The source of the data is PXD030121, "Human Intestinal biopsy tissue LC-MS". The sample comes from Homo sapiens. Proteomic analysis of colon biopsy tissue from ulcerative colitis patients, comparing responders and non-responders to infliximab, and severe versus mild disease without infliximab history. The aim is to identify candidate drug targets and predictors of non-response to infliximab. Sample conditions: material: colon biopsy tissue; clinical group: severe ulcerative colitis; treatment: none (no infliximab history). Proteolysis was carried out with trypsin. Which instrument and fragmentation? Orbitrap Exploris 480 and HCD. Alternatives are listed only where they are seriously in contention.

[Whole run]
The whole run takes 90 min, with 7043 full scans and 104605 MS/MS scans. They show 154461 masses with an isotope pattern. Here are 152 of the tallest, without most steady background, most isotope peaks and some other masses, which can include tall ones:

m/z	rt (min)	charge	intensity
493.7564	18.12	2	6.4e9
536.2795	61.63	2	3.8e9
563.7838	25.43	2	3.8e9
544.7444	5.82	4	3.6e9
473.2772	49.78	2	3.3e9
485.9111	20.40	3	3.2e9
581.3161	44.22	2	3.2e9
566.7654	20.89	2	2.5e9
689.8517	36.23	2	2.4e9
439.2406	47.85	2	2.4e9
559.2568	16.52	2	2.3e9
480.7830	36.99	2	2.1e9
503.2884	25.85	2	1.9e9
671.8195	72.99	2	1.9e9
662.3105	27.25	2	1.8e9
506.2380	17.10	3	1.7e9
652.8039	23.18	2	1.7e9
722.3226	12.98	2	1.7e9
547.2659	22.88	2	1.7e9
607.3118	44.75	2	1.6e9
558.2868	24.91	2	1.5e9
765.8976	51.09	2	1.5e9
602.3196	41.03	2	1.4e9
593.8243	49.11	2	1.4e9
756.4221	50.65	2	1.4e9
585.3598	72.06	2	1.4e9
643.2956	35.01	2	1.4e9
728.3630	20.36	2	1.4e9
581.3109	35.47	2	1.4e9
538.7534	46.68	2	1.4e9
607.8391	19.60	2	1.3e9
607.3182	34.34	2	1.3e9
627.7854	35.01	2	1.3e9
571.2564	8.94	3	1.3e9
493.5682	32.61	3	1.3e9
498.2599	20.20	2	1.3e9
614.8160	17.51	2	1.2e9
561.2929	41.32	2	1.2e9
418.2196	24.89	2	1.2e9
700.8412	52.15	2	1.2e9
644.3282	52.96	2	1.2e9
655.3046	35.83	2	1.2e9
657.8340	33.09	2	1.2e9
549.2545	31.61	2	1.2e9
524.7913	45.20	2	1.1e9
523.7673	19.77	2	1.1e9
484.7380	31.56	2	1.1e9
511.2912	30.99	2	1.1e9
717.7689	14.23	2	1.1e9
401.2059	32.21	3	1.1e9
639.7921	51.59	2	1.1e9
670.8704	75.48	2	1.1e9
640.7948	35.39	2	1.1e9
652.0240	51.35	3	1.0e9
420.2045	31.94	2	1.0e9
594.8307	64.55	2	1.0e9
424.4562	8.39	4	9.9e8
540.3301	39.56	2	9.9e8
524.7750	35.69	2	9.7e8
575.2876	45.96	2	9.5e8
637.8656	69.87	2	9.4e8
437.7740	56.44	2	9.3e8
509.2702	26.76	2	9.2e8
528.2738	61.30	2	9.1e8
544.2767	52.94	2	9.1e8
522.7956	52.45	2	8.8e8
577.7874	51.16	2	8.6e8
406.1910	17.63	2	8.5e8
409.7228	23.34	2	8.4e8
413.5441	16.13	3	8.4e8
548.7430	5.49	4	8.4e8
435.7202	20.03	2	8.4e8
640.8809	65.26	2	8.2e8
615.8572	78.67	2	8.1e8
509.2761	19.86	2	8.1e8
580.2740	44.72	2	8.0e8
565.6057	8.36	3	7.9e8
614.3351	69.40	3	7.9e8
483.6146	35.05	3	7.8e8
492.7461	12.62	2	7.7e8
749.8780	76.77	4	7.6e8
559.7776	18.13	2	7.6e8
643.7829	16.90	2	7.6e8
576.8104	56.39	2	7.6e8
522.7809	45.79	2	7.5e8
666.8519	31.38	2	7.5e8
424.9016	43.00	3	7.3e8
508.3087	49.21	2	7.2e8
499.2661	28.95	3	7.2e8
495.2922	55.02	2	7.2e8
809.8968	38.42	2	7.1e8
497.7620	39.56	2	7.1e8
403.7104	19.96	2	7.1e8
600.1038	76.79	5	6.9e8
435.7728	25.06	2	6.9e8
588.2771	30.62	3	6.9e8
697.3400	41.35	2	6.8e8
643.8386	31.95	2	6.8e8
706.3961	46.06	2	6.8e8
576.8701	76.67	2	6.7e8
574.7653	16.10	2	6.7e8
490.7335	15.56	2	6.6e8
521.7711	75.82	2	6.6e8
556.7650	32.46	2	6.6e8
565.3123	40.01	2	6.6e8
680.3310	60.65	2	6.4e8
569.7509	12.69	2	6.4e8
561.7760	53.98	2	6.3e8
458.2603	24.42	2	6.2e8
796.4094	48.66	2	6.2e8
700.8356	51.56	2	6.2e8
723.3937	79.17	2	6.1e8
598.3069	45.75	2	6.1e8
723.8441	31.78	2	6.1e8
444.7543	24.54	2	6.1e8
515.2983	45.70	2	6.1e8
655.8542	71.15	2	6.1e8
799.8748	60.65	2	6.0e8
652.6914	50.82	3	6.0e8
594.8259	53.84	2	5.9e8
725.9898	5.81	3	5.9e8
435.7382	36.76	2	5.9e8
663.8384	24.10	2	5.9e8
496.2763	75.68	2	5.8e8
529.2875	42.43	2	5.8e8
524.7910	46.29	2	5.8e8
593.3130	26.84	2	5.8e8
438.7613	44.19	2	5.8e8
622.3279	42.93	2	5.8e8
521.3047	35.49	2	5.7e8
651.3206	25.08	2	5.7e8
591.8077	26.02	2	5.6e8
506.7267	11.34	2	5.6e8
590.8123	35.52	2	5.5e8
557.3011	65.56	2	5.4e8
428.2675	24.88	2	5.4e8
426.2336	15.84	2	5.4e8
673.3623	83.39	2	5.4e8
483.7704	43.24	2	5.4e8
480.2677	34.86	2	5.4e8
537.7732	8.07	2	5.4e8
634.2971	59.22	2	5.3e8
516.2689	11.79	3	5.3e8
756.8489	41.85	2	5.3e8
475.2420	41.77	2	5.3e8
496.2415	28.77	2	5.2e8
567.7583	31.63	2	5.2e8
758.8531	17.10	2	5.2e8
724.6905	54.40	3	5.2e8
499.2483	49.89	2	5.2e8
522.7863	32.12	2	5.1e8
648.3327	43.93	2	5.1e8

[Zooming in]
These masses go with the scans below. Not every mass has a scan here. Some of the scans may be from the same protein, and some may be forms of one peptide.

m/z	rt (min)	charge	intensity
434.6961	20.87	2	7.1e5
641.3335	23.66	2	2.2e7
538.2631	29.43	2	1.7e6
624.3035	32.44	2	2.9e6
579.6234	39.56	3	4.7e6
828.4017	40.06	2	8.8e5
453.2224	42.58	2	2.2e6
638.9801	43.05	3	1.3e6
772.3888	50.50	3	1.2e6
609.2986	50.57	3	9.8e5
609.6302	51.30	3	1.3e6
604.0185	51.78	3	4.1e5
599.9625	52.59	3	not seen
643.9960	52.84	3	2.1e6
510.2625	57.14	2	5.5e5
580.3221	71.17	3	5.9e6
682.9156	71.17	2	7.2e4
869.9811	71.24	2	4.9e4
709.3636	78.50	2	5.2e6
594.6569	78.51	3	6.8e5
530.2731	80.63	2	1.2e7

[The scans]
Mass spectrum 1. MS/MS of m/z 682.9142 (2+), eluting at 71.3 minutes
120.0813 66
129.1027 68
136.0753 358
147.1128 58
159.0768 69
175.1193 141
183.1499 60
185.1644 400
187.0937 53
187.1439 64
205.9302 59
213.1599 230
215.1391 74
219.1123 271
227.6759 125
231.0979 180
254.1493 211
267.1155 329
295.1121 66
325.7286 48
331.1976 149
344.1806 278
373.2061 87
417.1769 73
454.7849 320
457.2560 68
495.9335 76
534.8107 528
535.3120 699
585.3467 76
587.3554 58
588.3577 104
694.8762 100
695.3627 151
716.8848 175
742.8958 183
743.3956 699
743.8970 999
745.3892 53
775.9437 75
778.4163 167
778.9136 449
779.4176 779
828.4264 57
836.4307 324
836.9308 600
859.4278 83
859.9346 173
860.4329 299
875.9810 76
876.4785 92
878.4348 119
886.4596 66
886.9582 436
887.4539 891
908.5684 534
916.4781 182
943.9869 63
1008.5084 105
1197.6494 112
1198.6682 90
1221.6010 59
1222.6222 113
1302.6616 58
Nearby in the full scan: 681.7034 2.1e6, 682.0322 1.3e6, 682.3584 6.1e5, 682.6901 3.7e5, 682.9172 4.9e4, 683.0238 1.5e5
Interpretation: TELLPLIKPQGR
Confidence: likely
Alternative assignments: nothing close
Annotation: 908.5684: b(8) | 454.7849: y(8)(2+) | 344.1806: b(3) | 231.0979: b(2) | 175.1193: y(1) | 585.3467: y(5) | 457.2560: y(4) | 587.3554: b(11)-17(2+)

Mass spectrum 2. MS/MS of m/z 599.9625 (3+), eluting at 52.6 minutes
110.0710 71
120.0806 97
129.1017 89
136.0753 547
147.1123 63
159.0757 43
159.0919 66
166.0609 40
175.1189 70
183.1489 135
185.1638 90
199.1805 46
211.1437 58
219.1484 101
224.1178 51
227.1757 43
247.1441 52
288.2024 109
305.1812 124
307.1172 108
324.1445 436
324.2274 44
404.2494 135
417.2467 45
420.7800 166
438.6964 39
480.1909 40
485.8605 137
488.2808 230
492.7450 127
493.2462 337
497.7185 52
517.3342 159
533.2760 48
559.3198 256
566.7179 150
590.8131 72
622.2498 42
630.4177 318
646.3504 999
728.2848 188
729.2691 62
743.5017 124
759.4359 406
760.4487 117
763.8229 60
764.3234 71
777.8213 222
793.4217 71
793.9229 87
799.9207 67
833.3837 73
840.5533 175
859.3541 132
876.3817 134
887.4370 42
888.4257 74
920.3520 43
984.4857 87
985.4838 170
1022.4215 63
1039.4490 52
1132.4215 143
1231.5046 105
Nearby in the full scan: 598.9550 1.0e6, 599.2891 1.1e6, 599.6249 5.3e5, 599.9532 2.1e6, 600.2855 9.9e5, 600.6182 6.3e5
Interpretation: VFDK[+43.0058]DGNGYISAAELR
Confidence: likely
Alternative assignments: nothing close
Annotation: 646.3504: y(6) | 136.0753: imm. Y | 759.4359: y(7) | 559.3198: y(5) | 488.2808: y(4) | 876.3817: b(8) | 859.3541: b(8)-17 | 288.2024: y(2) | 219.1484: a(2) | 120.0806: imm. F | 175.1189: y(1) | 1022.4215: b(9)-17 | 1039.4490: b(9) | 247.1441: b(2) | 533.2760: b(4) | 417.2467: y(3) | 438.6964: b(8)(2+)

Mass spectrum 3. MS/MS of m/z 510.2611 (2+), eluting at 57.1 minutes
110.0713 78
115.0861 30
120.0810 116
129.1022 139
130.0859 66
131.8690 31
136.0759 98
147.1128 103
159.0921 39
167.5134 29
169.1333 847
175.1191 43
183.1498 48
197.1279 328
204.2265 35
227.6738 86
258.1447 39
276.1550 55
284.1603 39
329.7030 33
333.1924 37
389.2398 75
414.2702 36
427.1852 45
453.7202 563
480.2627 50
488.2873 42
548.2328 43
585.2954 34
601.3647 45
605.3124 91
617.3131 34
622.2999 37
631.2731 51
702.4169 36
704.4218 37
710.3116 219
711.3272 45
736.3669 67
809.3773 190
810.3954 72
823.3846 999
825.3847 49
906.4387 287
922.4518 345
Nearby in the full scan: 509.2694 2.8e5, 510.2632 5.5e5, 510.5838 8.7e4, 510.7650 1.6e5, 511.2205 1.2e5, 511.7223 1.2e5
Interpretation: PVSMSELEK
Confidence: very likely
Alternative assignments: nothing close
Annotation: 823.3846: y(7) | 169.1333: a(2) | 922.4518: y(8) | 197.1279: b(2) | 129.1022: y(1)-18 | 147.1128: y(1) | 605.3124: y(5) | 389.2398: y(3) | 130.0859: y(1)-17 | 276.1550: y(2) | 631.2731: b(6) | 258.1447: y(2)-18 | 284.1603: b(3)

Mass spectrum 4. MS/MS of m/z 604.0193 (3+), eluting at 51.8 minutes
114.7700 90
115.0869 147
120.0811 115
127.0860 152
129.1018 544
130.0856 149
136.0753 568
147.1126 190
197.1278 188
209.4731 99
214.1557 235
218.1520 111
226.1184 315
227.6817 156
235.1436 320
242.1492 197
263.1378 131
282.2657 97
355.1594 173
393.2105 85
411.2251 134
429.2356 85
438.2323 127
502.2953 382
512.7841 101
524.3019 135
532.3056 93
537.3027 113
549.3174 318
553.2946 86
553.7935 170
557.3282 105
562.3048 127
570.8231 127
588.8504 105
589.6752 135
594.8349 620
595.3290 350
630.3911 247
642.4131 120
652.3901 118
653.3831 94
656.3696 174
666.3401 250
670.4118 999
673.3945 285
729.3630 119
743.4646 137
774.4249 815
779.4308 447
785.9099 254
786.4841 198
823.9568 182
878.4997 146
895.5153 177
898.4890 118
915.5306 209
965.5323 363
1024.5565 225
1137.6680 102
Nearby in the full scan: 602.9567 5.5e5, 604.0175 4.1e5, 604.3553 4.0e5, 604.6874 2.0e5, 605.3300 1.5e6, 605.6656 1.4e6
Interpretation: KLVESLPQEIK[+43.0058]ANVAK
Confidence: very likely
Alternative assignments: nothing close
Annotation: 670.4118: b(6) | 129.1018: y(1)-18 | 502.2953: y(5) | 673.3945: y(6) | 1024.5565: b(9) | 915.5306: y(8) | 786.4841: y(7) | 147.1126: y(1) | 823.9568: b(15)-17(2+) | 895.5153: b(8) | 656.3696: y(6)-17 | 355.1594: internal PQE | 130.0856: y(1)-17 | 878.4997: b(8)-17 | 562.3048: y(10)-17(2+) | 570.8231: y(10)(2+) | 642.4131: a(6) | 898.4890: y(8)-17 | 652.3901: b(6)-18 | 218.1520: y(2) | 557.3282: b(5) | 1137.6680: b(10) | 512.7841: b(9)(2+) | 653.3831: b(6)-17 | 429.2356: internal LVES

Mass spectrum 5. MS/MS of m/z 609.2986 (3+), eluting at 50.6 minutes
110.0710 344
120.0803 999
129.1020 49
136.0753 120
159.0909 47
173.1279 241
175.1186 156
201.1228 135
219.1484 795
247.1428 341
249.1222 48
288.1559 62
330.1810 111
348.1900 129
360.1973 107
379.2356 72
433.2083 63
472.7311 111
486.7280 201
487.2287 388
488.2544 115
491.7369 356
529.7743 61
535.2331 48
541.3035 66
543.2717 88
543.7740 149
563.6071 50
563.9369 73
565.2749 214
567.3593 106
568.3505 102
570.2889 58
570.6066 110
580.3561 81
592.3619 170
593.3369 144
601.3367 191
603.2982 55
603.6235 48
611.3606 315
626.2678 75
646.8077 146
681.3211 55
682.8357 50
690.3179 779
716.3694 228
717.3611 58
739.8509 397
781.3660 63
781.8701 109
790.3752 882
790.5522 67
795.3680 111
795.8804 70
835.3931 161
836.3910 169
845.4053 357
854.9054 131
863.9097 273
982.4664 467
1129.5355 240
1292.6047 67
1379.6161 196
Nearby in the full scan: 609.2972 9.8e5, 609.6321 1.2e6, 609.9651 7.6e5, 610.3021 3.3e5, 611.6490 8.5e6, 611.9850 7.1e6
Interpretation: VFTVSYFHEDLQGQR
Confidence: near certain
Alternative assignments: nothing close
Annotation: 120.0803: imm. F | 790.3752: y(13)(2+) | 219.1484: a(2) | 690.3179: y(11)(2+) | 982.4664: y(8) | 739.8509: y(12)(2+) | 845.4053: y(7) | 491.7369: y(8)(2+) | 110.0710: imm. H | 247.1428: b(2) | 863.9097: y(14)(2+) | 173.1279: internal TV-28 | 1129.5355: y(9) | 716.3694: y(6) | 565.2749: y(9)(2+) | 1379.6161: y(11) | 601.3367: y(5) | 175.1186: y(1) | 646.8077: y(10)(2+) | 201.1228: internal TV | 854.9054: y(14)-18(2+) | 348.1900: b(3) | 136.0753: imm. Y | 488.2544: y(4) | 330.1810: b(3)-18 | 781.8701: y(13)-17(2+) | 360.1973: y(3) | 1292.6047: y(10) | 781.3660: y(13)-18(2+) | 288.1559: internal TVS | 603.2982: precursor-18(3+) | 249.1222: internal FT | 603.6235: precursor-17(3+)

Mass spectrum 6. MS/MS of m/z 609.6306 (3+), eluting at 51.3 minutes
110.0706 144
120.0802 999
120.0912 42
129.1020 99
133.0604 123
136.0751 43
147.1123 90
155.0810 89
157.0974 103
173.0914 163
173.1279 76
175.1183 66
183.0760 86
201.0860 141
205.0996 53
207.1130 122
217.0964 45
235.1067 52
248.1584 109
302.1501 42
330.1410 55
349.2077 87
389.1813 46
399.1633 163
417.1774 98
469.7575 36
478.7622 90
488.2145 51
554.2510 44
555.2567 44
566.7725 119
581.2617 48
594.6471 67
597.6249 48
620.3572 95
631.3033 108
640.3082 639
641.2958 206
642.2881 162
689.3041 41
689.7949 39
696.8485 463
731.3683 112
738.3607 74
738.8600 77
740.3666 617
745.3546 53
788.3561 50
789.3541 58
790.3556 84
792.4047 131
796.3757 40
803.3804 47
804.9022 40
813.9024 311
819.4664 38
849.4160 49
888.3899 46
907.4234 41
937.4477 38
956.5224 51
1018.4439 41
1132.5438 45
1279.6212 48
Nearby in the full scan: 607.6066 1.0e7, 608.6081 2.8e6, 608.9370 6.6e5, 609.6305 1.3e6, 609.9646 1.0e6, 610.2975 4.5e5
Interpretation: EAFSLFD[-18.0106]KDGDGTITTK
Confidence: very likely
Alternative assignments: EAFSLFDKD[-18.0106]GDGTITTK, long shot
Annotation (best match): 120.0802: imm. F | 640.3082: y(12)(2+) | 740.3666: y(14)(2+) | 696.8485: y(13)(2+) | 813.9024: y(15)(2+) | 173.0914: a(2) | 201.0860: b(2) | 792.4047: y(8) | 207.1130: internal FS-28 | 566.7725: y(11)(2+) | 731.3683: y(14)-18(2+) | 248.1584: y(2) | 631.3033: y(12)-18(2+) | 129.1020: y(1)-18 | 417.1774: b(4)-18 | 620.3572: y(6) | 147.1123: y(1) | 349.2077: y(3) | 183.0760: b(2)-18 | 790.3556: b(15)(2+) | 330.1410: b(3)-18 | 235.1067: internal FS | 488.2145: internal FD[-18.0106]KD | 849.4160: y(16)(2+) | 1279.6212: y(12) | 217.0964: internal FS-18 | 1132.5438: y(11) | 907.4234: y(9) | 1018.4439: b(9)-17 | 804.9022: y(15)-18(2+)

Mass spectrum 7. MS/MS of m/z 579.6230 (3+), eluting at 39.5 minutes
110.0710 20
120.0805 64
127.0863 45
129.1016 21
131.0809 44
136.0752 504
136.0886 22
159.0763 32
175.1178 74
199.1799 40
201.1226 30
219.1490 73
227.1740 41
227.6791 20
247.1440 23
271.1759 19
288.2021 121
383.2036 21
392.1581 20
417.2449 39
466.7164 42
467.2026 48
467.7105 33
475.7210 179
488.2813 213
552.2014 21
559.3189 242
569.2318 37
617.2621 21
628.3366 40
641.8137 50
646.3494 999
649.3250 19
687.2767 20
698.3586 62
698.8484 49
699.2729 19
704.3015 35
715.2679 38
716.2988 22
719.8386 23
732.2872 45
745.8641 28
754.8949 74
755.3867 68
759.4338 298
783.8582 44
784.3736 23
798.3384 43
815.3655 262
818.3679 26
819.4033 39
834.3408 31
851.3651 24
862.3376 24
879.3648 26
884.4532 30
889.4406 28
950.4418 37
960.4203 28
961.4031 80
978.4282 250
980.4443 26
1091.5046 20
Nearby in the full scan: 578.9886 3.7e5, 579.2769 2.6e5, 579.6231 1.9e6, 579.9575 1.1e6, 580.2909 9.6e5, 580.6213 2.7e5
Interpretation: VFDKD[-18.0106]GNGYISAAELR
Confidence: toss-up
Alternative assignments: VFD[-18.0106]KDGNGYISAAELR, toss-up
Annotation (best match): 646.3494: y(6) | 136.0752: imm. Y | 759.4338: y(7) | 815.3655: b(8) | 978.4282: b(9) | 559.3189: y(5) | 488.2813: y(4) | 288.2021: y(2) | 961.4031: b(9)-17 | 175.1178: y(1) | 219.1490: a(2) | 120.0805: imm. F | 131.0809: internal SA-28 | 798.3384: b(8)-17 | 628.3366: y(6)-18 | 417.2449: y(3) | 819.4033: y(15)(2+) | 159.0763: internal SA | 201.1226: internal IS | 960.4203: b(9)-18 | 745.8641: y(14)(2+) | 247.1440: b(2) | 1091.5046: b(10) | 392.1581: internal GNGY | 271.1759: y(2)-17

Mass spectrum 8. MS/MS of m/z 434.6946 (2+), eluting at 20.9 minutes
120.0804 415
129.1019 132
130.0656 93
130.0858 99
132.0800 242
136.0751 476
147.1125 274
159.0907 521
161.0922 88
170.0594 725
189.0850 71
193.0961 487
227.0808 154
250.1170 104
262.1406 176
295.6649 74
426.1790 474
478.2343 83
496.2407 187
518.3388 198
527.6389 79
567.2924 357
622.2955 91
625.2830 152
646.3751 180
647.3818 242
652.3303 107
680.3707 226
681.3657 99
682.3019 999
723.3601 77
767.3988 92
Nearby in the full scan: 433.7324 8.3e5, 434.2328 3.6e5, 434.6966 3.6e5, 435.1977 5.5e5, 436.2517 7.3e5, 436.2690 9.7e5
Interpretation: WGESFDK
Confidence: near certain
Alternative assignments: nothing close
Annotation: 682.3019: y(6) | 159.0907: imm. W | 426.1790: precursor-17(2+) | 120.0804: imm. F | 147.1125: y(1) | 496.2407: y(4) | 262.1406: y(2) | 625.2830: y(5) | 129.1019: y(1)-18 | 130.0858: y(1)-17 | 478.2343: y(4)-18

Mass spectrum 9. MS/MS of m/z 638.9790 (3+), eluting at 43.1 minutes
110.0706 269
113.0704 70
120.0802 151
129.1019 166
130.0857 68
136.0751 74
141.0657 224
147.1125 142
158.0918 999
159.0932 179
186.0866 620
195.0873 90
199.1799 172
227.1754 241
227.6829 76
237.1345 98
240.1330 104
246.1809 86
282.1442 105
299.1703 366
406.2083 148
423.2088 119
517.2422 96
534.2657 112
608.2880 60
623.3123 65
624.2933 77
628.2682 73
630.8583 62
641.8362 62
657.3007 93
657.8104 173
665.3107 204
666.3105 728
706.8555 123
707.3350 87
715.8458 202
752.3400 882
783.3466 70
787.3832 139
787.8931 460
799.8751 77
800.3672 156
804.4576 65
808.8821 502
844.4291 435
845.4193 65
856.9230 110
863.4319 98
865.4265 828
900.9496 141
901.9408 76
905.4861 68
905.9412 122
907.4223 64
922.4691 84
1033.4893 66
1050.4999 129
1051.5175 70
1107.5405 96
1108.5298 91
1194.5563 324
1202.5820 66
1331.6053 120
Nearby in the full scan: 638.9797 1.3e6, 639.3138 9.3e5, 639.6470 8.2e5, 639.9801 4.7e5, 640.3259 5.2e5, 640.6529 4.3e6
Interpretation: NALWVHSNQLSMQC[+57.0215]VK
Confidence: near certain
Alternative assignments: nothing close
Annotation: 158.0918: a(2) | 752.3400: y(6) | 865.4265: y(7) | 666.3105: y(11)(2+) | 186.0866: b(2) | 808.8821: y(13)(2+) | 299.1703: b(3) | 1194.5563: y(10) | 110.0706: imm. H | 665.3107: y(5) | 715.8458: y(12)(2+) | 159.0932: imm. W | 657.8104: y(11)-17(2+) | 129.1019: y(1)-18 | 800.3672: y(13)-17(2+) | 406.2083: y(3) | 147.1125: y(1) | 900.9496: y(15)(2+) | 1050.4999: b(9) | 1331.6053: y(11) | 534.2657: y(4) | 856.9230: y(14)-17(2+) | 282.1442: b(3)-17 | 237.1345: internal VH | 517.2422: y(4)-17 | 1107.5405: y(9) | 657.3007: y(11)-18(2+) | 707.3350: y(12)-17(2+) | 246.1809: y(2) | 799.8751: y(13)-18(2+) | 130.0857: y(1)-17 | 1033.4893: b(9)-17

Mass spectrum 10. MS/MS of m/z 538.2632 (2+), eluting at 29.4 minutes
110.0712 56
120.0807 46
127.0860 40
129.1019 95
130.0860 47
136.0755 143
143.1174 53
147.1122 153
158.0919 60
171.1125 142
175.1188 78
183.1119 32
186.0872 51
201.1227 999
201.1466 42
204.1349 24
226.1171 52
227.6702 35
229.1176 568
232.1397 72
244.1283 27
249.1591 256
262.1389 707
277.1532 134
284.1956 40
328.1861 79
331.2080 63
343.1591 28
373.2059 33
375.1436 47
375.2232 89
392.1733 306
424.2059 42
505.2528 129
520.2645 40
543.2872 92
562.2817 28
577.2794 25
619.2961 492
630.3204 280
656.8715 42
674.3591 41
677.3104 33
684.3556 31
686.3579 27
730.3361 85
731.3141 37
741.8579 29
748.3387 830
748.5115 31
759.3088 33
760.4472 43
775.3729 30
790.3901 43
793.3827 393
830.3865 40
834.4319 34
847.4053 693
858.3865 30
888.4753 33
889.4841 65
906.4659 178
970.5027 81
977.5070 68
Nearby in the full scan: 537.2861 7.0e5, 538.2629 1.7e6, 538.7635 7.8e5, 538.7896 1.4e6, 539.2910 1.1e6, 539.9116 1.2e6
Interpretation: DIVENIC[+57.0215]GR
Confidence: near certain
Alternative assignments: nothing close
Annotation: 201.1227: a(2) | 748.3387: y(6) | 847.4053: y(7) | 229.1176: b(2) | 619.2961: y(5) | 392.1733: y(3) | 505.2528: y(4) | 730.3361: y(6)-18 | 328.1861: b(3) | 175.1188: y(1) | 232.1397: y(2) | 158.0919: y(1)-17 | 375.1436: y(3)-17 | 424.2059: y(7)(2+) | 830.3865: y(7)-17 | 731.3141: y(6)-17 | 684.3556: b(6) | 343.1591: internal VEN
Apparently also in the isolation window: VAIYSPDGVR (2+, m/z 538.79): 171.1125: b(2) | 284.1956: b(3) | 331.2080: y(3) | 543.2872: y(5) | 630.3204: y(6) | 793.3827: y(7) | 906.4659: y(8) | 977.5070: y(9)

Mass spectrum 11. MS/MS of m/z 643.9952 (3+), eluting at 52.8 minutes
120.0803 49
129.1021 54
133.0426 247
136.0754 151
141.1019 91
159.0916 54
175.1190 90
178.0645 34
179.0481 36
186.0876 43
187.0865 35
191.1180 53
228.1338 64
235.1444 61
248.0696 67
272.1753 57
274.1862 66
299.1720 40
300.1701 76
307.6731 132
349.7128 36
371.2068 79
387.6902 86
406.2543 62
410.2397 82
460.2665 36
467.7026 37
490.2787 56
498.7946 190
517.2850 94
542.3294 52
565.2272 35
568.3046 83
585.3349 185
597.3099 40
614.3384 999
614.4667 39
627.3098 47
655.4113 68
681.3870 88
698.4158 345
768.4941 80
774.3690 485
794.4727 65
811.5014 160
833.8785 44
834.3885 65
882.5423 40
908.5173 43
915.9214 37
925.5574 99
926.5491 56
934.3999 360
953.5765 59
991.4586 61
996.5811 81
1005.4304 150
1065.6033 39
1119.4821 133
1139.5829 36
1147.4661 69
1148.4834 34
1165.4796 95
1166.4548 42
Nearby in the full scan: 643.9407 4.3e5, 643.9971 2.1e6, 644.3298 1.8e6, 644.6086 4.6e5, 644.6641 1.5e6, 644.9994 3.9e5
Interpretation: KGDK[+43.0058]ILLNAC[+57.0215]C[+57.0215]PGWVR
Confidence: very likely
Alternative assignments: nothing close
Annotation: 614.3384: y(5) | 774.3690: y(6) | 934.3999: y(7) | 698.4158: b(6) | 133.0426: imm. C(cam) | 498.7946: b(9)(2+) | 585.3349: b(5) | 811.5014: b(7) | 1005.4304: y(8) | 1119.4821: y(9) | 307.6731: y(5)(2+) | 517.2850: y(4) | 175.1190: y(1) | 681.3870: b(6)-17 | 387.6902: y(6)(2+) | 568.3046: b(5)-17 | 996.5811: b(9) | 274.1862: y(2) | 794.4727: b(7)-17 | 228.1338: internal LN | 406.2543: b(7)(2+) | 490.2787: b(9)-17(2+) | 159.0916: imm. W | 186.0876: internal NA | 908.5173: b(8)-17 | 597.3099: y(5)-17 | 299.1720: internal LNA | 467.7026: y(7)(2+) | 460.2665: y(3) | 1139.5829: b(10)-17 | 349.7128: b(6)(2+)

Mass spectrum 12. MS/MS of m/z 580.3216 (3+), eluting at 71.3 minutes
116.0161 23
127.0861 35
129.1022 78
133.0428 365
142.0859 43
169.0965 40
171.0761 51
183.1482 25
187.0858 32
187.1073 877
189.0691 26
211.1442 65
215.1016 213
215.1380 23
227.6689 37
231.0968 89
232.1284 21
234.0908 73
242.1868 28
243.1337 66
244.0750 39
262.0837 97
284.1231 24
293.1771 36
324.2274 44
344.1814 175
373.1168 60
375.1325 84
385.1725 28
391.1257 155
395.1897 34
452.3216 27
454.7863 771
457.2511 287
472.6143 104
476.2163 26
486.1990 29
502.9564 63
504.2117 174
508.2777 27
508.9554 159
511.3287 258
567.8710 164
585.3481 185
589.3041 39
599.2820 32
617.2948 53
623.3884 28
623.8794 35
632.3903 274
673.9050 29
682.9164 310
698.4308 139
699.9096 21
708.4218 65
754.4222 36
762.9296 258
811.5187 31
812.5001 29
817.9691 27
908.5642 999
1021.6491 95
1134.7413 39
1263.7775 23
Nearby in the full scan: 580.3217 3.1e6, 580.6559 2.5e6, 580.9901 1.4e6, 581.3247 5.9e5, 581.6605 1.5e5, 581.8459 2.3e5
Interpretation: DVC[+57.0215]TELLPLIKPQGR
Confidence: near certain
Alternative assignments: nothing close
Annotation: 908.5642: y(8) | 187.1073: a(2) | 454.7863: y(8)(2+) | 133.0428: imm. C(cam) | 682.9164: y(12)(2+) | 457.2511: y(4) | 632.3903: y(11)(2+) | 511.3287: y(9)(2+) | 762.9296: y(13)(2+) | 215.1016: b(2) | 585.3481: y(5) | 344.1814: internal TEL | 504.2117: internal C[+57.0215]TEL | 567.8710: y(10)(2+) | 508.9554: y(13)(3+) | 391.1257: internal C[+57.0215]TE | 698.4308: y(6) | 262.0837: internal C[+57.0215]T | 1021.6491: y(9) | 231.0968: internal TE | 375.1325: b(3) | 234.0908: internal C[+57.0215]T-28 | 243.1337: internal EL | 211.1442: internal LP | 373.1168: internal C[+57.0215]TE-18 | 324.2274: internal LLP | 244.0750: internal C[+57.0215]T-18 | 1134.7413: y(10) | 293.1771: y(5)(2+) | 623.8794: y(11)-17(2+) | 811.5187: y(7) | 673.9050: y(12)-18(2+) | 623.3884: y(11)-18(2+) | 242.1868: internal IK | 452.3216: internal PLIK | 183.1482: internal LP-28 | 215.1380: internal EL-28 | 1263.7775: y(11)

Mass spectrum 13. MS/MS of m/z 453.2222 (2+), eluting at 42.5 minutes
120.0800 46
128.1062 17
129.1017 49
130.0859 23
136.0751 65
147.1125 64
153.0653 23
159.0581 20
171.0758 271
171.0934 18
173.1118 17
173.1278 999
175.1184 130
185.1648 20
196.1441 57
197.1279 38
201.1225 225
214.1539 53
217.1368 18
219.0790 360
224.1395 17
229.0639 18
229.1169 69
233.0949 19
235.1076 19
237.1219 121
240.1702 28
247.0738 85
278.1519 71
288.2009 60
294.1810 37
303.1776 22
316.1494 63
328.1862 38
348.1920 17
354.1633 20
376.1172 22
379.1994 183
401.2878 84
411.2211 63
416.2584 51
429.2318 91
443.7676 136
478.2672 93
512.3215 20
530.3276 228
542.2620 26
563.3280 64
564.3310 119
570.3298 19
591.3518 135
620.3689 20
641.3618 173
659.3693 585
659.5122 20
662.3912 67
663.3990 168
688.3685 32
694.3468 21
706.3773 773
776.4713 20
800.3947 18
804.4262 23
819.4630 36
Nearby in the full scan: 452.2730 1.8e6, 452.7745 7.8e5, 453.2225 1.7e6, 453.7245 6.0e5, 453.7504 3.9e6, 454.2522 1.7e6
Interpretation: DMEELLR
Confidence: near certain
Alternative assignments: nothing close
Annotation: 659.3693: y(5) | 219.0790: a(2) | 530.3276: y(4) | 641.3618: y(5)-18 | 175.1184: y(1) | 247.0738: b(2) | 401.2878: y(3) | 288.2009: y(2) | 376.1172: b(3) | 512.3215: y(4)-18 | 229.0639: b(2)-18

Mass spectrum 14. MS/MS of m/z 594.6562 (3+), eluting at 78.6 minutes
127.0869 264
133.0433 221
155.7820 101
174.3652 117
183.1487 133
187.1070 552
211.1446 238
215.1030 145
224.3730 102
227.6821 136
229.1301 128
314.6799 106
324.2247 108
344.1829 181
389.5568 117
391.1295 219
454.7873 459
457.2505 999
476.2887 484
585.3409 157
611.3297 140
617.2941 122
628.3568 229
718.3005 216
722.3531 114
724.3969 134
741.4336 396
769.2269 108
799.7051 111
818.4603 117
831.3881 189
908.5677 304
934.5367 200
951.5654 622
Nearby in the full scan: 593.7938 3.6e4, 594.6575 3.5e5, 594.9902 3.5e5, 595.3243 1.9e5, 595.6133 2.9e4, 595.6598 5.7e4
Interpretation: DVC[+57.0215]TELLPLIK[+43.0058]PQGR
Confidence: toss-up
Alternative assignments: nothing close
Annotation: 457.2505: y(4) | 951.5654: y(8) | 187.1070: a(2) | 476.2887: y(8)(2+) | 741.4336: y(6) | 211.1446: internal LP | 628.3568: y(5) | 133.0433: imm. C(cam) | 391.1295: internal C[+57.0215]TE | 718.3005: b(6) | 934.5367: y(8)-17 | 831.3881: b(7) | 344.1829: internal TEL | 215.1030: b(2) | 611.3297: y(5)-17 | 724.3969: y(6)-17 | 183.1487: internal LP-28 | 229.1301: y(4)(2+) | 324.2247: internal LLP | 314.6799: y(5)(2+)

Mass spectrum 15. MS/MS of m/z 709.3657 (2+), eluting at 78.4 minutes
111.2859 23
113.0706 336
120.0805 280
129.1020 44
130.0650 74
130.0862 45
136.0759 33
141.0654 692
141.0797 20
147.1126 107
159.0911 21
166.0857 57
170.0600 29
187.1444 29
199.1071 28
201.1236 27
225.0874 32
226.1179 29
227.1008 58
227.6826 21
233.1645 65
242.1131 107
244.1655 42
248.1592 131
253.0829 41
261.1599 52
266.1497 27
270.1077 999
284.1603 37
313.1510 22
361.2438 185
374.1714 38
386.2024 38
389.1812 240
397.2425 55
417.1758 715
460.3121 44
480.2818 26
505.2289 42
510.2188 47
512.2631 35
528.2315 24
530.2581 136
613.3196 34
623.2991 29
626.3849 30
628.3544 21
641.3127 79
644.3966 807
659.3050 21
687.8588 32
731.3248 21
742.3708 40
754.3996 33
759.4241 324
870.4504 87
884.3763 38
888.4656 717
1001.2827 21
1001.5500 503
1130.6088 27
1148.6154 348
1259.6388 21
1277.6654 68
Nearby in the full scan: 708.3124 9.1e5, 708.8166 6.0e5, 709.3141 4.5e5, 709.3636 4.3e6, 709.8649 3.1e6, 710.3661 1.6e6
Interpretation: [+43.0058]-PEFLEDPSVLTK
Confidence: very likely
Alternative assignments: nothing close
Annotation: 270.1077: b(2) | 644.3966: y(6) | 888.4656: y(8) | 417.1758: b(3) | 141.0654: b(1) | 1001.5500: y(9) | 1148.6154: y(10) | 113.0706: a(1) | 759.4241: y(7) | 120.0805: imm. F | 389.1812: a(3) | 361.2438: y(3) | 530.2581: b(4) | 248.1592: y(2) | 147.1126: y(1) | 242.1131: a(2) | 870.4504: y(8)-18 | 1277.6654: y(11) | 233.1645: internal FL-28 | 397.2425: internal PSVL | 261.1599: internal FL | 130.0862: y(1)-17 | 460.3121: y(4) | 129.1020: y(1)-18 | 505.2289: internal FLED | 284.1603: internal PSV | 626.3849: y(6)-18 | 266.1497: internal PSV-18 | 1130.6088: y(10)-18 | 1259.6388: y(11)-18 | 659.3050: b(5)

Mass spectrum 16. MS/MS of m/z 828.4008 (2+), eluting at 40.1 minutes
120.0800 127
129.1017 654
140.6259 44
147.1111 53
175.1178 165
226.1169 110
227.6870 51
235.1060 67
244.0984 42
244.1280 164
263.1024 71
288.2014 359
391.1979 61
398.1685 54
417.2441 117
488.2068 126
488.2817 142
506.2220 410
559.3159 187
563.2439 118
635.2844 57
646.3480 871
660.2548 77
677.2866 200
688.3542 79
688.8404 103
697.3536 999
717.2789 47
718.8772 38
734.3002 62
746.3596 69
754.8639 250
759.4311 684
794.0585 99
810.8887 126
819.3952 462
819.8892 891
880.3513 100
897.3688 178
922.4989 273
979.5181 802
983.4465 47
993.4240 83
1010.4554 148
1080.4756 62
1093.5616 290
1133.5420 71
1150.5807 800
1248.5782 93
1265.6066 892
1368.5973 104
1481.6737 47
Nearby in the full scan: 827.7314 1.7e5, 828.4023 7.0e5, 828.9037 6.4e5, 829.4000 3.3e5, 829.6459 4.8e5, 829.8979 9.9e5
Interpretation: FDKDGNGYISAAELR
Confidence: near certain
Alternative assignments: nothing close
Annotation: 697.3536: y(13)(2+) | 1265.6066: y(12) | 819.8892: precursor-17(2+) | 646.3480: y(6) | 979.5181: y(9) | 1150.5807: y(11) | 759.4311: y(7) | 819.3952: precursor-18(2+) | 506.2220: b(4) | 288.2014: y(2) | 1093.5616: y(10) | 922.4989: y(8) | 754.8639: y(14)(2+) | 677.2866: b(6) | 559.3159: y(5) | 897.3688: b(8) | 175.1178: y(1) | 244.1280: internal DK | 1010.4554: b(9) | 488.2817: y(4) | 120.0800: imm. F | 488.2068: b(4)-18 | 563.2439: b(5) | 417.2441: y(3) | 1368.5973: b(13) | 688.8404: y(13)-17(2+) | 880.3513: b(8)-17 | 1248.5782: y(12)-17 | 993.4240: b(9)-17 | 688.3542: y(13)-18(2+) | 660.2548: b(6)-17 | 1133.5420: y(11)-17 | 263.1024: b(2) | 746.3596: y(14)-17(2+) | 235.1060: a(2) | 734.3002: b(7) | 391.1979: b(3) | 1481.6737: b(14) | 717.2789: b(7)-17

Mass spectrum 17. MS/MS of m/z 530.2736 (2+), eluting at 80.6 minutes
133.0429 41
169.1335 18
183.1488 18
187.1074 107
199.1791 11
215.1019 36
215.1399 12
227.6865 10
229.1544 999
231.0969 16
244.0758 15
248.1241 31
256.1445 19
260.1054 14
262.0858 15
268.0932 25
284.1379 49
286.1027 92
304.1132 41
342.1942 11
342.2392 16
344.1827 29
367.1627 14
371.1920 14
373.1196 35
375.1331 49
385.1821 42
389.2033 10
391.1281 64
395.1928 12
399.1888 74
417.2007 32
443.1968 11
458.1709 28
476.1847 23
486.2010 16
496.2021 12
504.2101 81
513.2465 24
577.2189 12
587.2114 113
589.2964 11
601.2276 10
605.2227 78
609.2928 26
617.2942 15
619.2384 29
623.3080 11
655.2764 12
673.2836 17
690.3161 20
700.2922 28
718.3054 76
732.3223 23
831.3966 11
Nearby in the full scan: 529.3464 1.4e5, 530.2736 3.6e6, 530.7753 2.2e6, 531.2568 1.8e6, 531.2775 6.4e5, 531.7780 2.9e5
Against scan 12, this peptide measures about 679.41 Da lighter. Recurring here: that scan's b(2) and b(3). Moved by the same mass: that scan's y(8) to 229.1544 (y(2) here), y(9) to 342.2392 (y(3) here).
Interpretation: DVC[+57.0215]TELLPL
Confidence: near certain
Alternative assignments: nothing close
Annotation: 229.1544: y(2) | 587.2114: b(5)-18 | 187.1074: a(2) | 504.2101: internal C[+57.0215]TEL | 605.2227: b(5) | 718.3054: b(6) | 391.1281: internal C[+57.0215]TE | 375.1331: b(3) | 133.0429: imm. C(cam) | 215.1019: b(2) | 373.1196: internal C[+57.0215]TE-18 | 344.1827: internal TEL | 458.1709: b(4)-18 | 700.2922: b(6)-18 | 476.1847: b(4) | 690.3161: a(6) | 342.2392: y(3) | 231.0969: internal TE | 244.0758: internal C[+57.0215]T-18 | 262.0858: internal C[+57.0215]T | 260.1054: internal VC[+57.0215] | 831.3966: b(7)

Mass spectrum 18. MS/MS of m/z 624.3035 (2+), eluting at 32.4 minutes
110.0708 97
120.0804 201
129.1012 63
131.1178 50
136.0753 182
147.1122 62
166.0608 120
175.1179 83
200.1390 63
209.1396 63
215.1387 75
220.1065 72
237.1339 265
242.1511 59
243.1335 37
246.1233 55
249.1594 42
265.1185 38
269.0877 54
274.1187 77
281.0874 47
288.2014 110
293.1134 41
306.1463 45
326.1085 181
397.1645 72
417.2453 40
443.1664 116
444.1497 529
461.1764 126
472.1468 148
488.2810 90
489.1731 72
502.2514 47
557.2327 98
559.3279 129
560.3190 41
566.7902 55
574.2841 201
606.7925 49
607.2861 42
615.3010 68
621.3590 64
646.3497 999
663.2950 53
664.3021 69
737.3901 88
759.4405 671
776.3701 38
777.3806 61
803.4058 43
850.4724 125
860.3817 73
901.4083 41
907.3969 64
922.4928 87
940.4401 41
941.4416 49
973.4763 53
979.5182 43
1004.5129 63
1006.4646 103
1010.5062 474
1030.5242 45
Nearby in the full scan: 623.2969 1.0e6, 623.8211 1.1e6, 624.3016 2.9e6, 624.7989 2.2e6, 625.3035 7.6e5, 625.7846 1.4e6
Against scan 16, the neutral mass is about 408.19 Da lighter. The peaks in common include scan 16's y(1), y(2), y(3), y(4), y(6), y(7), y(8) and y(9). Moved by the same mass: that scan's b(6) to 269.0877 (b(3) here), b(7) to 326.1085 (b(4) here), b(8) to 489.1731 (b(5) here).
Interpretation: D[-18.0106]GNGYISAAELR
Confidence: very likely
Alternative assignments: nothing close
Annotation: 646.3497: y(6) | 759.4405: y(7) | 136.0753: imm. Y | 326.1085: b(4) | 472.1468: b(5)-17 | 461.1764: a(5) | 288.2014: y(2) | 488.2810: y(4) | 922.4928: y(8) | 175.1179: y(1) | 215.1387: internal EL-28 | 489.1731: b(5) | 615.3010: precursor-18(2+) | 566.7902: y(11)-18(2+) | 269.0877: b(3) | 979.5182: y(9) | 417.2453: y(3) | 243.1335: internal EL

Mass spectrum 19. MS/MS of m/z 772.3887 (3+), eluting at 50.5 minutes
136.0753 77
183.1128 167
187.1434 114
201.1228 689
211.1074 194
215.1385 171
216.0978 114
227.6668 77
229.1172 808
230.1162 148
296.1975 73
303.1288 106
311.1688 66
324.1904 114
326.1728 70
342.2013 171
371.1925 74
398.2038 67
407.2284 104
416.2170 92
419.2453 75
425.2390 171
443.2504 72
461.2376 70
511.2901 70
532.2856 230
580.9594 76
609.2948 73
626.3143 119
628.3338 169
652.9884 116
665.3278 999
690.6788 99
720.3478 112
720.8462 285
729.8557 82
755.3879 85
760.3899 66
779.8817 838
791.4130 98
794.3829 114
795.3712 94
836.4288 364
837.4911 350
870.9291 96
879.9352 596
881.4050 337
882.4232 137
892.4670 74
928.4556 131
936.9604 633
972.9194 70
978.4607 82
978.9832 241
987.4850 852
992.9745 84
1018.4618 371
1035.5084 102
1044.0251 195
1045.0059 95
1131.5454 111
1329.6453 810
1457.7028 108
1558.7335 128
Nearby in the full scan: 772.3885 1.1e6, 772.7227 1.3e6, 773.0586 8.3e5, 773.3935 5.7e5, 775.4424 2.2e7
Interpretation: EVITNSITQPTLHSFDAAQSR
Confidence: near certain
Alternative assignments: nothing close
Annotation: 665.3278: y(12)(2+) | 987.4850: y(18)(2+) | 779.8817: y(14)(2+) | 1329.6453: y(12) | 229.1172: b(2) | 201.1228: a(2) | 936.9604: y(17)(2+) | 879.9352: y(16)(2+) | 1018.4618: y(9) | 836.4288: y(15)(2+) | 881.4050: y(8) | 720.8462: y(13)-17(2+) | 978.9832: y(18)-17(2+) | 532.2856: y(5) | 1044.0251: y(19)(2+) | 211.1074: b(2)-18 | 215.1385: internal IT | 342.2013: b(3) | 425.2390: b(4)-18 | 928.4556: y(17)-17(2+) | 1558.7335: y(14) | 626.3143: b(6)-18 | 187.1434: internal IT-28 | 324.1904: b(3)-18 | 216.0978: internal TN | 794.3829: y(7) | 720.3478: y(13)-18(2+) | 1131.5454: y(10) | 1457.7028: y(13) | 303.1288: internal TNS | 1035.5084: y(19)-17(2+) | 870.9291: y(16)-18(2+) | 443.2504: b(4) | 461.2376: y(4)

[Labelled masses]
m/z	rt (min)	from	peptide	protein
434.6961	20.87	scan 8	WGESFDK	RGS18
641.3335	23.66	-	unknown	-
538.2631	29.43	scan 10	DIVENIC[+57.0215]GR	TMPO
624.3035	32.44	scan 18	D[-18.0106]GNGYISAAELR	CALM1
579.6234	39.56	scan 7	VFDKD[-18.0106]GNGYISAAELR (site uncertain)	CALM1
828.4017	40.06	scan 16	FDKDGNGYISAAELR	CALM1
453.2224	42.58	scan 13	DMEELLR	PSTPIP1
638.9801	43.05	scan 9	NALWVHSNQLSMQC[+57.0215]VK	PSTPIP1
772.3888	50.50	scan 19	EVITNSITQPTLHSFDAAQSR	RGS18
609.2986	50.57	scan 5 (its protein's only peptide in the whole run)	VFTVSYFHEDLQGQR	NFAM1 (rests on one peptide)
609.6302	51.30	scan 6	EAFSLFD[-18.0106]KDGDGTITTK (site uncertain)	CALM1
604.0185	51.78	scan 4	KLVESLPQEIK[+43.0058]ANVAK	MRPL12
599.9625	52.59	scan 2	VFDK[+43.0058]DGNGYISAAELR (uncertain)	CALM1, if the peptide is right
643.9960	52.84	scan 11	KGDK[+43.0058]ILLNAC[+57.0215]C[+57.0215]PGWVR	CBR1
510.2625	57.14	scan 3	PVSMSELEK	DDAH1
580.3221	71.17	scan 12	DVC[+57.0215]TELLPLIKPQGR	CBR1
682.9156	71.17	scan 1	TELLPLIKPQGR (uncertain)	CBR1, if the peptide is right
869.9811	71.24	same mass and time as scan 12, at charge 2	DVC[+57.0215]TELLPLIKPQGR	CBR1
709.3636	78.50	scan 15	[+43.0058]-PEFLEDPSVLTK	TMPO
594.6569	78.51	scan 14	DVC[+57.0215]TELLPLIK[+43.0058]PQGR (only a guess)	CBR1, if the peptide is right
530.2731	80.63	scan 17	DVC[+57.0215]TELLPL	CBR1

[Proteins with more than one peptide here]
- Scans 6, 7, 16 and 18: 4 peptides of Calmodulin-1 (CALM1, P0DP23). These scans cover residues 15-31 and 92-107 of its 149 residues. Scan 2 may belong here too.
- Scans 8 and 19: 2 peptides of Regulator of G-protein signaling 18 (RGS18, Q9NS28). These scans cover residues 83-89 and 159-179 of its 235 residues.
- Scans 9 and 13: 2 peptides of Proline-serine-threonine phosphatase-interacting protein 1 (PSTPIP1, O43586). These scans cover residues 38-44 and 229-244 of its 416 residues.
- Scans 10 and 15: 2 peptides of Lamina-associated polypeptide 2, isoform alpha (TMPO, P42166). These scans cover residues 2-13 and 324-332 of its 694 residues.
- Scans 11, 12 and 17: 3 peptides of Carbonyl reductase [NADPH] 1 (CBR1, P16152). These scans cover residues 120-134 and 217-232 of its 277 residues. Scans 1 and 14 may belong here too.